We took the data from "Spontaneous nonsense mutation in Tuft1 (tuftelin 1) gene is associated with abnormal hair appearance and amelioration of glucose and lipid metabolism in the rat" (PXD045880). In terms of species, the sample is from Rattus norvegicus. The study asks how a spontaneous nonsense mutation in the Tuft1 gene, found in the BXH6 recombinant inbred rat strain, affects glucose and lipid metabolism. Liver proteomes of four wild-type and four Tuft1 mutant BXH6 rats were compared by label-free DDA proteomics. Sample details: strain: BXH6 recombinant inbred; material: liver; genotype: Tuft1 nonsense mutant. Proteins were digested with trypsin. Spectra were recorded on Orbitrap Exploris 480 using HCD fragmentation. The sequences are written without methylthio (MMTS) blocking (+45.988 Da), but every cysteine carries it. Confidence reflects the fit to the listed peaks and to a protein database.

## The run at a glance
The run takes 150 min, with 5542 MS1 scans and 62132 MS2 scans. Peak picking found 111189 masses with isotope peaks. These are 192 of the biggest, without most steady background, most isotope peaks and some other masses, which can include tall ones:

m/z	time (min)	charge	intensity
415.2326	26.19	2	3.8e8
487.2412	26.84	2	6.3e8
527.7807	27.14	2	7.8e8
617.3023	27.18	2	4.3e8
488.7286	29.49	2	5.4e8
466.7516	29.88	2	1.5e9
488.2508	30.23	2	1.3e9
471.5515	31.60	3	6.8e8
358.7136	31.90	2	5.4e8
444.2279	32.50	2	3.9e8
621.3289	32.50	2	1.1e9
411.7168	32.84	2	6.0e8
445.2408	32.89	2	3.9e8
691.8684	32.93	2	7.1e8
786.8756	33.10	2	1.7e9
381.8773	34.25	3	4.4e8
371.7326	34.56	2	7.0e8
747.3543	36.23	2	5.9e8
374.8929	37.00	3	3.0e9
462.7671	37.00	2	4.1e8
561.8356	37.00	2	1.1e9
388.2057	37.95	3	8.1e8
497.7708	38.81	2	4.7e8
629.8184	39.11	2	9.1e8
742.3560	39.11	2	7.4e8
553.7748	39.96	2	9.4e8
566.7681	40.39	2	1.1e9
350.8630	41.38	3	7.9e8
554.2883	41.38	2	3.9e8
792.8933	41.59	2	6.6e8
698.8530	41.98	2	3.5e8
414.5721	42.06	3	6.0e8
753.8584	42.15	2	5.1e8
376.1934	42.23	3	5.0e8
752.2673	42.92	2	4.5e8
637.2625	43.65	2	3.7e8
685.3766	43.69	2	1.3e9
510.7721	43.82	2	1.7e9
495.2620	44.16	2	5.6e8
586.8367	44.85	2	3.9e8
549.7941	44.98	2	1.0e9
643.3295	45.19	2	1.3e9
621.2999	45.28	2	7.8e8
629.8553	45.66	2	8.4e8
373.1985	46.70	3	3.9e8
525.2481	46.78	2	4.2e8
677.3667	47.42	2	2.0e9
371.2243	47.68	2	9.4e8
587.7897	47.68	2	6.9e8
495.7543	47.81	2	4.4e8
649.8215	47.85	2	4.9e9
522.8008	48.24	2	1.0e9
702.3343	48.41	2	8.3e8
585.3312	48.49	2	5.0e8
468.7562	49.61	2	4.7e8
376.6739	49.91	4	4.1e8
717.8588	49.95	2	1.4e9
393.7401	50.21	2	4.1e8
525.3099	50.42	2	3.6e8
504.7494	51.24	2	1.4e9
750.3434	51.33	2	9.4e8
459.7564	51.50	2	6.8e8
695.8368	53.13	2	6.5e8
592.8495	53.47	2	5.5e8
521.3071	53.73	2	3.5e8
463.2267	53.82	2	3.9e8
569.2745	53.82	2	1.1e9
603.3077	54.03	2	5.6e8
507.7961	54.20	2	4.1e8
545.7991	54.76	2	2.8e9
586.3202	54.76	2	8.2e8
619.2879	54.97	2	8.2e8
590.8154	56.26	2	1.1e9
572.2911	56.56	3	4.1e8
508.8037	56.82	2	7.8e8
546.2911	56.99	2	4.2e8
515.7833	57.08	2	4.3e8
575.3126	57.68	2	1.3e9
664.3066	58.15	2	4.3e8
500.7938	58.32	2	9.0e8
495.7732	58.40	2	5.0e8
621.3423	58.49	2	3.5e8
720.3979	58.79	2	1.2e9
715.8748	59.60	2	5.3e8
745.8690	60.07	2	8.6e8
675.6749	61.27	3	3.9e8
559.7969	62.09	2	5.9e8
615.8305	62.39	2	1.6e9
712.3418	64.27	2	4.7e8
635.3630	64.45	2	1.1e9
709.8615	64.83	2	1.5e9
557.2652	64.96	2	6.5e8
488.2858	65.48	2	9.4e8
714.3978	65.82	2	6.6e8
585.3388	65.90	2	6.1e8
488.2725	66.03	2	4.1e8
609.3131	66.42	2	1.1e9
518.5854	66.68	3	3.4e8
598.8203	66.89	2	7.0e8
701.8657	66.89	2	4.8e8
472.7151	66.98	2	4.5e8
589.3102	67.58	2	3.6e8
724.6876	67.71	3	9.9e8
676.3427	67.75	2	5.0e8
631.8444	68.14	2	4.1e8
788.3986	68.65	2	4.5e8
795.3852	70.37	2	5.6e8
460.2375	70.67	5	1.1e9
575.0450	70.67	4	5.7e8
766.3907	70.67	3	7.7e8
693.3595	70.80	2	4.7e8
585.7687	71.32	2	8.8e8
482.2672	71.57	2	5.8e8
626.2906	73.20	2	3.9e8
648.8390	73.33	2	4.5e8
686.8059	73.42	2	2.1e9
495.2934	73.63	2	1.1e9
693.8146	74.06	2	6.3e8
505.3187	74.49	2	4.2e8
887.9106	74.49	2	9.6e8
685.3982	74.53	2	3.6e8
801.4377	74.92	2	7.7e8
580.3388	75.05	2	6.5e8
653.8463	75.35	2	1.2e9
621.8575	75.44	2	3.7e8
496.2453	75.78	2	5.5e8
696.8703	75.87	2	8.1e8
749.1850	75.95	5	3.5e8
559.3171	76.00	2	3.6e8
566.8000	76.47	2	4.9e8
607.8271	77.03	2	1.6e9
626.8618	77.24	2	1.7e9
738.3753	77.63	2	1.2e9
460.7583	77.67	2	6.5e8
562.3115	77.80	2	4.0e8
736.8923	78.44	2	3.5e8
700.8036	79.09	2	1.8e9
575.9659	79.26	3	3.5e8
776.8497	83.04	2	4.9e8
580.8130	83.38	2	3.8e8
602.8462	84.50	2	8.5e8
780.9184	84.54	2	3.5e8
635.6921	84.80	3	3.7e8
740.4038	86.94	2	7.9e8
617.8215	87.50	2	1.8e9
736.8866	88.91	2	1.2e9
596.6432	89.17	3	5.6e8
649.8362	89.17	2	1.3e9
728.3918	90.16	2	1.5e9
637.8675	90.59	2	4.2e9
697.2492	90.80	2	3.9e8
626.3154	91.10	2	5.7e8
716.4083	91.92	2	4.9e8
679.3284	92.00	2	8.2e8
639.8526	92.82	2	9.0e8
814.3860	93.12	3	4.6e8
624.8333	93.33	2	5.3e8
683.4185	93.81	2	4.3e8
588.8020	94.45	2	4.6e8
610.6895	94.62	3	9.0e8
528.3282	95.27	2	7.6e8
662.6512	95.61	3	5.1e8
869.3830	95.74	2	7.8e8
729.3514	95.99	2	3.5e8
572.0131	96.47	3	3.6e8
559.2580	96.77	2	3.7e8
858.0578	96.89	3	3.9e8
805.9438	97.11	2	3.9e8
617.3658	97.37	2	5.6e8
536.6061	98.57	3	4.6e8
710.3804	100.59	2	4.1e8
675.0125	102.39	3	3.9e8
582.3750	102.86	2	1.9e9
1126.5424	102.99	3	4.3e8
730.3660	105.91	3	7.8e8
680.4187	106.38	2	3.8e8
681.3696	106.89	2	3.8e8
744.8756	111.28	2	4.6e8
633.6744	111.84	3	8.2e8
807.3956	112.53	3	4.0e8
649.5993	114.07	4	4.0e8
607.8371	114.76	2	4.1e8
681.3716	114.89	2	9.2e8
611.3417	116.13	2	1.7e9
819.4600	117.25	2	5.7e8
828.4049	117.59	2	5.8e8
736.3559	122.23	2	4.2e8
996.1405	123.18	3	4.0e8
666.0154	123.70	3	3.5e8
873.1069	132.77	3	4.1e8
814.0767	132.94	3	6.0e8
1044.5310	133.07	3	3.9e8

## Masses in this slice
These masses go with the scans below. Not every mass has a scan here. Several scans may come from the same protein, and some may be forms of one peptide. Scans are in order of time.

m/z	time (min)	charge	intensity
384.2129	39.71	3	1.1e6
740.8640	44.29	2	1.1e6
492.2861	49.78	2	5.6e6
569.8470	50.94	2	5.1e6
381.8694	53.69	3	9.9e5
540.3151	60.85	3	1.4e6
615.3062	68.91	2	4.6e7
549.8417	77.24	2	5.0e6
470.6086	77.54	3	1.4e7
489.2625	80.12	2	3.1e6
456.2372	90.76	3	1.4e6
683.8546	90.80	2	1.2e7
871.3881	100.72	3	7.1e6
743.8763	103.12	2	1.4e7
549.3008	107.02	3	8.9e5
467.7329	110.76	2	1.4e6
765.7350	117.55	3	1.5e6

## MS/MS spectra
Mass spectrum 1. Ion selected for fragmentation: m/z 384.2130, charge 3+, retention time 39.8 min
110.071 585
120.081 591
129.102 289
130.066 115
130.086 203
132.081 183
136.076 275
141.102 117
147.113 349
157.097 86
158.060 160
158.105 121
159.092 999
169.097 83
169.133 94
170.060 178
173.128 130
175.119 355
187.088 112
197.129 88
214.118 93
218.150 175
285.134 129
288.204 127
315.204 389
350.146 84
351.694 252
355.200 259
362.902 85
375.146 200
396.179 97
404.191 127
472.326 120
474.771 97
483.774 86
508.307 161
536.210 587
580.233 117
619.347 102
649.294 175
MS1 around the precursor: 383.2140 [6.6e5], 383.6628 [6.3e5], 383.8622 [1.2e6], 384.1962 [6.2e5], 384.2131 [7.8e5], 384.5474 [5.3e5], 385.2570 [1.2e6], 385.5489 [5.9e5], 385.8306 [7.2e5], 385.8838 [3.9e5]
First choice: SPEEVHALLR, 90%
Assigned peaks:
- 110.071: imm. H
- 157.097: a2
- 175.119: y1
- 288.204: y2
- 355.200: y9^3
- 472.326: y4
- 474.771: y8-H2O^2
- 483.774: y8^2

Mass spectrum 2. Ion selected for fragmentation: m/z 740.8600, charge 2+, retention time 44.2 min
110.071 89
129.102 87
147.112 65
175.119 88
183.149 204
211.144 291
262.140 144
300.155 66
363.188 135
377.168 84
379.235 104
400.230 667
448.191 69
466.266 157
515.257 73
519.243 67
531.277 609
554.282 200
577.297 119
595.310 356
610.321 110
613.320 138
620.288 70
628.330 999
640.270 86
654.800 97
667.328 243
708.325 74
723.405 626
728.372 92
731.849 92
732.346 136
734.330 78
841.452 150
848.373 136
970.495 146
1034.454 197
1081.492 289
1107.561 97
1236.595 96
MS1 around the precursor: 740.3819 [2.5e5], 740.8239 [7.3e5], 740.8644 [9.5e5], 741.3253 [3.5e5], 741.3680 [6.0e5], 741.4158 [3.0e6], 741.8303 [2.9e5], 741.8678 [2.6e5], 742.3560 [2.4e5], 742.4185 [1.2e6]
First choice: FPEHELNVDPQR, 99%
Assigned peaks:
- 110.071: imm. H
- 175.119: y1
- 400.230: y3
- 515.257: y4
- 554.282: y9^2
- 640.270: b5
- 667.328: y11^2
- 728.372: y6
- 732.346: precursor-NH3^2
- 841.452: y7
- 970.495: y8
- 1081.492: b9
- 1107.561: y9
- 1236.595: y10
Likely interfering peptide: LGEM[Oxidation]WNNTAADDK, 2+, precursor 740.82. Ions: y1 147.112, y2 262.140, b3 300.155, y3 377.168, y5 519.243, y6 620.288, y7 734.330, y8 848.373, y9 1034.454

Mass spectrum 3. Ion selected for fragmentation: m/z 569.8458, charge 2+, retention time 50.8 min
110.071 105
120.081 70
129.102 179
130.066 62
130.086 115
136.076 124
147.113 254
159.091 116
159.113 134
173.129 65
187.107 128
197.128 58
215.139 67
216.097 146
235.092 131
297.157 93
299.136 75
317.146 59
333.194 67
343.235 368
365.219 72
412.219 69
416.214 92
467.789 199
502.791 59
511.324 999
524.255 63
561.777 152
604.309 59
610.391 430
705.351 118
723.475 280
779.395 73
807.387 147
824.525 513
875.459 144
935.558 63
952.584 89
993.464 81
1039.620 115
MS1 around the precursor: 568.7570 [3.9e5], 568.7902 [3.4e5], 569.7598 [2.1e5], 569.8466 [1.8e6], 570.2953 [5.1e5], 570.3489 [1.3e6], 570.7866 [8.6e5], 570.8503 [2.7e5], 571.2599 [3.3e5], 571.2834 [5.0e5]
First choice: VSQTLVPAPVK, 99%
Assigned peaks:
- 129.102: y1-H2O
- 130.086: y1-NH3
- 147.113: y1
- 159.113: a2
- 187.107: b2
- 197.128: internal VP
- 215.139: internal TL
- 216.097: internal SQ
- 297.157: b3-H2O
- 299.136: internal SQT-H2O
- 317.146: internal SQT
- 343.235: y3
- 365.219: internal VPAP
- 416.214: b4
- 467.789: y9-H2O^2
- 511.324: y5
- 610.391: y6
- 723.475: y7
- 824.525: y8
- 935.558: y9-NH3
- 952.584: y9
- 1039.620: y10

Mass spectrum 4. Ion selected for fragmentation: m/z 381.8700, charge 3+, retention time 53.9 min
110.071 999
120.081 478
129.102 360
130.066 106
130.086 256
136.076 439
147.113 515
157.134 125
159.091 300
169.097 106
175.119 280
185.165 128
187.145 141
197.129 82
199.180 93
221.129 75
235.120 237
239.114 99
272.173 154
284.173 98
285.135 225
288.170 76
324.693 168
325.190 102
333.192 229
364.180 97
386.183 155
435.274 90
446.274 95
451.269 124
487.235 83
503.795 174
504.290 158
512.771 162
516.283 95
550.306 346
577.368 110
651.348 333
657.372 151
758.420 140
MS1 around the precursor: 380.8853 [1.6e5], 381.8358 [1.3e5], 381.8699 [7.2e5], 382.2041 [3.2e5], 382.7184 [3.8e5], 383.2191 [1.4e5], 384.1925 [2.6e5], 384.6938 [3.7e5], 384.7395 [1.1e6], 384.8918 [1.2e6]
First choice: TFHTPNLWK, 99%
Assigned peaks:
- 110.071: imm. H
- 120.081: imm. F
- 129.102: y1-H2O
- 130.086: y1-NH3
- 147.113: y1
- 159.091: imm. W
- 221.129: a2
- 239.114: internal HT
- 285.135: internal FH
- 325.190: internal PNL
- 333.192: y2
- 386.183: b3
- 446.274: y3
- 487.235: b4
- 512.771: y8-H2O^2
- 657.372: y5
- 758.420: y6

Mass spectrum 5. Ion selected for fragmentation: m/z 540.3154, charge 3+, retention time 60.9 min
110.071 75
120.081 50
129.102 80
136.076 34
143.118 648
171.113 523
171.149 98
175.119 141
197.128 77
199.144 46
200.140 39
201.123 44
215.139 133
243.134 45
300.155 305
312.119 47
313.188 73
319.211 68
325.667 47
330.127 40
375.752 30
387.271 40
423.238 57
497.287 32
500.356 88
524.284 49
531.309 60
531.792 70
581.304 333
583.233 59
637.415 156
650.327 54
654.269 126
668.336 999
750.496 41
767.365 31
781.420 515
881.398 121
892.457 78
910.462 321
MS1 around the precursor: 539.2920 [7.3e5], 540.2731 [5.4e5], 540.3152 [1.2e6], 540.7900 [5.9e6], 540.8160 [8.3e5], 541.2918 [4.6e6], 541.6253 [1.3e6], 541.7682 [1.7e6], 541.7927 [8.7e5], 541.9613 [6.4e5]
First choice: ESTLHLSTLHLVLR, 90%
Assigned peaks:
- 110.071: imm. H
- 175.119: y1
- 319.211: y5^2
- 375.752: y6^2
- 387.271: y3
- 500.356: y4
- 637.415: y5
- 750.496: y6
Likely interfering peptide: GLEISGTFTR, 2+, precursor 540.79. Ions: b2 171.113, b3 300.155, y4 524.284, y5 581.304, y6 668.336, y7 781.420, y8 910.462

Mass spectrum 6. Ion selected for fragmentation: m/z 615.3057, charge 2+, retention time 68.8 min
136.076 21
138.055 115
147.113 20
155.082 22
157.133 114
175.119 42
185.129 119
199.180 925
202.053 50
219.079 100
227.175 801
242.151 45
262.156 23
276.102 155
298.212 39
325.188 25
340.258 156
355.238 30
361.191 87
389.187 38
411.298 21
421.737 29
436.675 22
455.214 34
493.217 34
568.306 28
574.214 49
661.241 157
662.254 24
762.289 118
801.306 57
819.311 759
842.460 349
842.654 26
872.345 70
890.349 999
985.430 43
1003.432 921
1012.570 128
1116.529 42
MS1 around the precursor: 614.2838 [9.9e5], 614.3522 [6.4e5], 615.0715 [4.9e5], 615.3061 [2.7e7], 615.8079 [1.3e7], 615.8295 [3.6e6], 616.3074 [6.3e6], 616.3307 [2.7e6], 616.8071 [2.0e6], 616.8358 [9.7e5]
First choice: LIIAGTSCYSR, 99%
Assigned peaks:
- 136.076: imm. Y
- 157.133: internal IA-CO
- 175.119: y1
- 185.129: internal IA
- 199.180: a2
- 227.175: b2
- 242.151: internal IAG
- 298.212: internal IIA
- 340.258: b3
- 411.298: b4
- 436.675: y8-H2O^2
- 493.217: y9-H2O^2
- 574.214: y4
- 661.241: y5
- 762.289: y6
- 801.306: y7-H2O
- 819.311: y7
- 872.345: y8-H2O
- 890.349: y8
- 985.430: y9-H2O
- 1003.432: y9
- 1116.529: y10
Likely interfering peptide: AM[Oxidation]GLPEDLIQK, 2+, precursor 615.83. Ions: y1 147.113, b2 219.079, b3 276.102, b4 389.187, y7 842.460, y9 1012.570

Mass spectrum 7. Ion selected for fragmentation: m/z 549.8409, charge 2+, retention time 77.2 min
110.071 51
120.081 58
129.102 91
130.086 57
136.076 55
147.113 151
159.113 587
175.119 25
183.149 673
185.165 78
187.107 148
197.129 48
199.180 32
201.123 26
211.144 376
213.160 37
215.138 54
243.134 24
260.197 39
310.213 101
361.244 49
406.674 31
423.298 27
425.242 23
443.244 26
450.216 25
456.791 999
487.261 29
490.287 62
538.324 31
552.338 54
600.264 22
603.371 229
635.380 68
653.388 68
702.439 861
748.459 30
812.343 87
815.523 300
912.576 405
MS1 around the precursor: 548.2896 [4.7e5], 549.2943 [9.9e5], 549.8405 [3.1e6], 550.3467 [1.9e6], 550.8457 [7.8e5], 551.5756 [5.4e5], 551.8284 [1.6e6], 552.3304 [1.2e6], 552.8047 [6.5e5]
First choice: SVPIVLETIK, 99%
Assigned peaks:
- 129.102: y1-H2O
- 130.086: y1-NH3
- 147.113: y1
- 159.113: a2
- 183.149: internal PI-CO
- 185.165: internal IV-CO
- 187.107: b2
- 197.129: internal VP
- 211.144: internal PI
- 213.160: internal IV
- 215.138: internal TI
- 243.134: internal LE
- 260.197: y2
- 310.213: internal VPI
- 361.244: y3
- 423.298: internal PIVL
- 456.791: y8^2
- 490.287: y4
- 552.338: internal PIVLE
- 603.371: y5
- 653.388: internal PIVLET
- 702.439: y6
- 815.523: y7
- 912.576: y8

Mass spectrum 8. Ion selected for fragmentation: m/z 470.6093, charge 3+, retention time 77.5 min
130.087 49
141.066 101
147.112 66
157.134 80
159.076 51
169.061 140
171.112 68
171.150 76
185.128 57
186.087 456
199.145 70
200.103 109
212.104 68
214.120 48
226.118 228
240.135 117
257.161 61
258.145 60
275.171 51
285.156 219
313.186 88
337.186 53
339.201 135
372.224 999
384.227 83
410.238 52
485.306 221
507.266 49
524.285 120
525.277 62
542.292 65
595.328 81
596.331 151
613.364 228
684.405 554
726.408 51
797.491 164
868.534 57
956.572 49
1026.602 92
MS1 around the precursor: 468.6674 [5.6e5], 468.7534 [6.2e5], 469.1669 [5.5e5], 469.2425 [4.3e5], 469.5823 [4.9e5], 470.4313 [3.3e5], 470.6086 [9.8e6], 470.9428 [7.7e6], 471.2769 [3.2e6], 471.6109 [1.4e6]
First choice: ANVVASALAQIPQK, 99%
Assigned peaks:
- 130.087: y1-NH3
- 141.066: internal AS-H2O
- 147.112: y1
- 157.134: internal AL-CO
- 159.076: internal AS
- 169.061: b2-NH3
- 171.112: internal VA
- 171.150: internal VV-CO
- 185.128: internal AL
- 186.087: b2
- 199.145: internal VV
- 200.103: internal AQ
- 214.120: internal NV
- 226.118: internal PQ
- 257.161: a3
- 258.145: y2-NH3
- 275.171: y2
- 285.156: b3
- 313.186: internal NVV
- 339.201: internal QIP
- 372.224: y3
- 384.227: b4
- 410.238: internal AQIP
- 485.306: y4
- 524.285: b6-H2O
- 525.277: b6-NH3
- 542.292: b6
- 595.328: b7-H2O
- 596.331: y5-NH3
- 613.364: y5
- 684.405: y6
- 726.408: b8
- 797.491: y7
- 868.534: y8
- 1026.602: y10

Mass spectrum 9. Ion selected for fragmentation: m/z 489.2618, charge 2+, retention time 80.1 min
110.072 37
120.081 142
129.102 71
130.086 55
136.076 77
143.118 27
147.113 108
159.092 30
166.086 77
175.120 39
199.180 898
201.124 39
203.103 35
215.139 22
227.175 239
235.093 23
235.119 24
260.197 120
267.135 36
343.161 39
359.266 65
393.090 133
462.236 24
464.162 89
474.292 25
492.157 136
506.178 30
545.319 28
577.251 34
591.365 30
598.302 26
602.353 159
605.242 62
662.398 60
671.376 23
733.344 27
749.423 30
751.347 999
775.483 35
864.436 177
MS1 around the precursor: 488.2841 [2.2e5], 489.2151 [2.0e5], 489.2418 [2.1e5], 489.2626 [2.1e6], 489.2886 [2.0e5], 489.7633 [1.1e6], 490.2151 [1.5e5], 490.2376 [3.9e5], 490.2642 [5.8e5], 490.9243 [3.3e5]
First choice: LLCGADVLK, 99%
Assigned peaks:
- 129.102: y1-H2O
- 130.086: y1-NH3
- 147.113: y1
- 199.180: a2
- 227.175: b2
- 260.197: y2
- 343.161: internal GADV
- 359.266: y3
- 393.090: internal CGAD
- 474.292: y4
- 602.353: y6
- 751.347: y7
- 864.436: y8

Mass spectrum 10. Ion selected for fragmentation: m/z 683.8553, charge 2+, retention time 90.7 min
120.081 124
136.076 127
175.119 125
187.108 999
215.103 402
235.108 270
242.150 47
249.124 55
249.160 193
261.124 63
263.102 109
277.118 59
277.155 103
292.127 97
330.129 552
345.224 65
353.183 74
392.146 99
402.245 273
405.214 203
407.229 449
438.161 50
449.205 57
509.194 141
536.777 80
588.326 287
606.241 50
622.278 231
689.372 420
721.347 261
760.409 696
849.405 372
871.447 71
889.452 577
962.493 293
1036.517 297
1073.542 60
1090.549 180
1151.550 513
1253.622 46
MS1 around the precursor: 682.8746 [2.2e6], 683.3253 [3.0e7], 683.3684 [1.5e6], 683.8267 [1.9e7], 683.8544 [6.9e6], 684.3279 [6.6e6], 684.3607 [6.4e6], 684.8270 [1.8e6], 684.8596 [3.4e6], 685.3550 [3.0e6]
First choice: IYQLQVLANCR, 99%
Assigned peaks:
- 136.076: imm. Y
- 175.119: y1
- 249.160: a2
- 277.155: b2
- 405.214: b3
- 438.161: y3
- 509.194: y4
- 622.278: y5
- 721.347: y6
- 849.405: y7
- 962.493: y8
- 1090.549: y9
- 1253.622: y10
Likely interfering peptide: DVDFEATWGAVR, 2+, precursor 683.33. Ions: b2 215.103, b3 330.129, y3 345.224, y4 402.245, y5 588.326, b5 606.241, y6 689.372, y7 760.409, y8 889.452, y9 1036.517, y10 1151.550

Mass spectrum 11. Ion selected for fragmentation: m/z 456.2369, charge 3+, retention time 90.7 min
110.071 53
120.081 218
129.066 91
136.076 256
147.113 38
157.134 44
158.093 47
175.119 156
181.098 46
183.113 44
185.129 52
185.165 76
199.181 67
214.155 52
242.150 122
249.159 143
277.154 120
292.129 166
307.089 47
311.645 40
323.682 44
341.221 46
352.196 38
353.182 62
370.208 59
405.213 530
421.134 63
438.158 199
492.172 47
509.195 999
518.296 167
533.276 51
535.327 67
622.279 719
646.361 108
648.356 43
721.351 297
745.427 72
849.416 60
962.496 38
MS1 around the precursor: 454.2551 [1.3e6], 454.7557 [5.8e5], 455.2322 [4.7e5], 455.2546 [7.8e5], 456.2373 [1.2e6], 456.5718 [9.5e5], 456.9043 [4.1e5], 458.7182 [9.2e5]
Same neutral mass as scan 10, in a different charge state and at about the same time. The peaks in common include that scan's b3, y1, y3, y4, y5, y6, y7 and y8.
First choice: IYQLQVLANCR, 99%
Assigned peaks:
- 136.076: imm. Y
- 157.134: internal LA-CO
- 158.093: y1-NH3
- 175.119: y1
- 185.129: internal LA
- 214.155: internal QL-CO
- 242.150: internal QL
- 249.159: a2
- 277.154: b2
- 292.129: internal YQ
- 307.089: y2-NH3
- 311.645: y5^2
- 341.221: internal LQV
- 370.208: internal QLQ
- 405.213: b3
- 421.134: y3-NH3
- 438.158: y3
- 492.172: y4-NH3
- 509.195: y4
- 518.296: b4
- 622.279: y5
- 646.361: b5
- 721.351: y6
- 745.427: b6
- 849.416: y7
- 962.496: y8

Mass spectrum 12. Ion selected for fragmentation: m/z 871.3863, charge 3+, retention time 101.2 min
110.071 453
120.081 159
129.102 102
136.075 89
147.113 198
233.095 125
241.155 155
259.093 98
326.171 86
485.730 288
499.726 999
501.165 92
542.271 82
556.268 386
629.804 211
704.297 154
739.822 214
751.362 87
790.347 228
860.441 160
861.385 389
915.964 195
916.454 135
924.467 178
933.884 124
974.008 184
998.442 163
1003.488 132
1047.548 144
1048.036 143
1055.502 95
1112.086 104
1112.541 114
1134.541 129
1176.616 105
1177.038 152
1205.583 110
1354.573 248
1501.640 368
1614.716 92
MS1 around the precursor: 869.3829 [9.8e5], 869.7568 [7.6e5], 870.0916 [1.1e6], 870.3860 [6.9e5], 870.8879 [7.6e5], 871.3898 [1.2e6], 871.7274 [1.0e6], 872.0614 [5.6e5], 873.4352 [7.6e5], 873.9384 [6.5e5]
First choice: RFQQDDAHIFCAMEQIEDEIK, 90%
Assigned peaks:
- 110.071: imm. H
- 120.081: imm. F
- 129.102: y1-H2O
- 147.113: y1
- 499.726: b8^2
- 556.268: b9^2
- 629.804: b10^2
- 704.297: b11^2
- 739.822: b12^2
- 790.347: b6
- 861.385: b7
- 933.884: b15^2
- 998.442: b8
- 1003.488: y8
- 1134.541: y9
- 1205.583: y10
- 1354.573: y11
- 1501.640: y12
- 1614.716: y13

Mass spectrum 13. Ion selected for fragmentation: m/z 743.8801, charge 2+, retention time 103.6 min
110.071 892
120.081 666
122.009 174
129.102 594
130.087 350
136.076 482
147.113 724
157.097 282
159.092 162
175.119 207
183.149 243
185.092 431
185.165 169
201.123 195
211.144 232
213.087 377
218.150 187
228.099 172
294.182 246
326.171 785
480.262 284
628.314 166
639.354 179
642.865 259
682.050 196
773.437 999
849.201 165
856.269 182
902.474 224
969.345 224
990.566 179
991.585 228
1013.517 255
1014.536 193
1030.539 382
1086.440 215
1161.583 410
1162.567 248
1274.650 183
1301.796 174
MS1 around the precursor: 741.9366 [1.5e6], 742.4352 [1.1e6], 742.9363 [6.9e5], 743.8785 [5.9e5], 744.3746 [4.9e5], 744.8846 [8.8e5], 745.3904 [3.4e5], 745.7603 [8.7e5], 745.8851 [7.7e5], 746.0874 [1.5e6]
First choice: DPLMQEPPVWFK, 99%
Assigned peaks:
- 120.081: imm. F
- 129.102: y1-H2O
- 130.087: y1-NH3
- 147.113: y1
- 159.092: imm. W
- 183.149: internal PL-CO
- 185.092: a2
- 211.144: internal PL
- 213.087: b2
- 294.182: y2
- 326.171: b3
- 480.262: y3
- 773.437: y6
- 902.474: y7
- 1013.517: y8-NH3
- 1030.539: y8
- 1161.583: y9

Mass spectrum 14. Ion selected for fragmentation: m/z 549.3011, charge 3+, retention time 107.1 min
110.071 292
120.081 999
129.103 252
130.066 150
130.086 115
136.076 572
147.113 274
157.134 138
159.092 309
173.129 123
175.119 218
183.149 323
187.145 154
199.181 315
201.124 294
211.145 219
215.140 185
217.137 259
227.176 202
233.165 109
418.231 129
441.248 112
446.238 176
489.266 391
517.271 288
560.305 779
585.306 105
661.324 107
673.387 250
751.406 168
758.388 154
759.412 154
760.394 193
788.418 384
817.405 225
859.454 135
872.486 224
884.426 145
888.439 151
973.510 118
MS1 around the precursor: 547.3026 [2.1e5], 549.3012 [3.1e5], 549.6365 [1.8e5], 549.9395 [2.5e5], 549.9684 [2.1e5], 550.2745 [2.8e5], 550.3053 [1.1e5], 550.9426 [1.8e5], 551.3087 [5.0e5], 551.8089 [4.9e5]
First choice: MLTLLGSAADIAAAAEK, 90%
Assigned peaks:
- 129.103: y1-H2O
- 130.086: y1-NH3
- 147.113: y1
- 217.137: a2
- 418.231: y4
- 489.266: y5
- 560.305: y6
- 673.387: y7
- 788.418: y8
- 859.454: y9
- 973.510: b10

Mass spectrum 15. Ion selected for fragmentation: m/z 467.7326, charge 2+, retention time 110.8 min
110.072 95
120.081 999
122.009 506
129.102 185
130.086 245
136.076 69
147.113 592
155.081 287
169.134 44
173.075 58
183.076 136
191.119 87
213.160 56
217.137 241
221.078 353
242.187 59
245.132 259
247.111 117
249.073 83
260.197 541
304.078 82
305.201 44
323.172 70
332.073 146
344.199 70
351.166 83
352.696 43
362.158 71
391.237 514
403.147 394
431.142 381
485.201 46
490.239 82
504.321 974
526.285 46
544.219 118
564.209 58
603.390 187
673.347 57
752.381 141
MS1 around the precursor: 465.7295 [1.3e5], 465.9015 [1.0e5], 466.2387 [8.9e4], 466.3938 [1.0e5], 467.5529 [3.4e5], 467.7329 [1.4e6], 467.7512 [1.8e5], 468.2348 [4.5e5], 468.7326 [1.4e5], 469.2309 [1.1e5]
First choice: [Gln->pyro-Glu]-QACVLMIK, 99%
Assigned peaks:
- 129.102: y1-H2O
- 130.086: y1-NH3
- 147.113: y1
- 155.081: a2
- 183.076: b2
- 213.160: internal VL
- 217.137: internal LM-CO
- 221.078: internal CV-CO
- 242.187: y2-H2O
- 245.132: internal LM
- 249.073: internal CV
- 260.197: y2
- 304.078: a3
- 332.073: b3
- 344.199: internal VLM
- 362.158: internal CVL
- 391.237: y3
- 403.147: a4
- 431.142: b4
- 504.321: y4
- 603.390: y5
- 752.381: y6

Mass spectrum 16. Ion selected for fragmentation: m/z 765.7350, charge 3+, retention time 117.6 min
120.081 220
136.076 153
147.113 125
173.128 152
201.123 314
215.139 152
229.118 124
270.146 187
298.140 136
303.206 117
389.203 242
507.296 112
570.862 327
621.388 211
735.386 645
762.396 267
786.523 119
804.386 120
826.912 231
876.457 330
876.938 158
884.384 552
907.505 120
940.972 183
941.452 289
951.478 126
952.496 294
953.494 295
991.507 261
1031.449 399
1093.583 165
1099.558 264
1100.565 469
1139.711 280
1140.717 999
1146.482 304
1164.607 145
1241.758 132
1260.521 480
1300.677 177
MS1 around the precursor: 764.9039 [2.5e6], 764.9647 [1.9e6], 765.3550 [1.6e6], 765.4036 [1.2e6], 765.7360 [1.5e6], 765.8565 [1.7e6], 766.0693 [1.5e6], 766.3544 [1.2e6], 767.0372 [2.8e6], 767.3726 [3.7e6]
First choice: LSLTEVEGLADLIHAETEAQR, 90%
Assigned peaks:
- 173.128: a2
- 201.123: b2
- 762.396: y14^2
- 804.386: y7
- 826.912: y15^2
- 876.457: y16^2
- 940.972: y17^2
- 941.452: y8
- 952.496: b18-H2O^2
- 991.507: y18^2

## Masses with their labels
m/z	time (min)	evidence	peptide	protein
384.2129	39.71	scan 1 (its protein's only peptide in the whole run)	SPEEVHALLR	Dpy19l3 (rests on one peptide)
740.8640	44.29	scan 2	FPEHELNVDPQR	Hyou1
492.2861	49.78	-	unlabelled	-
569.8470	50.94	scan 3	VSQTLVPAPVK	Dtx3l
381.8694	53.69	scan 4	TFHTPNLWK	Nmnat3
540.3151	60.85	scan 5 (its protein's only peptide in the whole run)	ESTLHLSTLHLVLR	Ubc (rests on one peptide)
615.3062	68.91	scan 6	LIIAGTSCYSR	Shmt1
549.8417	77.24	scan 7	SVPIVLETIK	Dtx3l
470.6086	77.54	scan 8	ANVVASALAQIPQK	Ugt2b1
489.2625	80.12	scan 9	LLCGADVLK	Nmnat3
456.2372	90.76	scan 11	IYQLQVLANCR	Shmt1
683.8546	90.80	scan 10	IYQLQVLANCR	Shmt1
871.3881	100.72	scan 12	RFQQDDAHIFCAMEQIEDEIK	Tars1
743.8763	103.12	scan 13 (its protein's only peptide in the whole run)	DPLMQEPPVWFK	Tmem97 (rests on one peptide)
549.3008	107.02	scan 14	MLTLLGSAADIAAAAEK	Dtx3l
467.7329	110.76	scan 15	[Gln->pyro-Glu]-QACVLMIK	Myh9
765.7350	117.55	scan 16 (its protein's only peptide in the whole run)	LSLTEVEGLADLIHAETEAQR	Gtpbp3 (rests on one peptide)

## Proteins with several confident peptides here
- Scans 3, 7 and 14: 3 peptides of E3 ubiquitin-protein ligase (Dtx3l, D3Z8X6). These scans cover residues 133-142 and 389-416 of its 803 residues.
- Scans 4 and 9: 2 peptides of Nicotinamide-nucleotide adenylyltransferase (Nmnat3, F7F588). These scans cover residues 131-148 of its 245 residues.
- Scans 6, 10 and 11: 2 peptides of Serine hydroxymethyltransferase (Shmt1, Q6TXG7). These scans cover residues 394-404 and 523-533 of its 681 residues.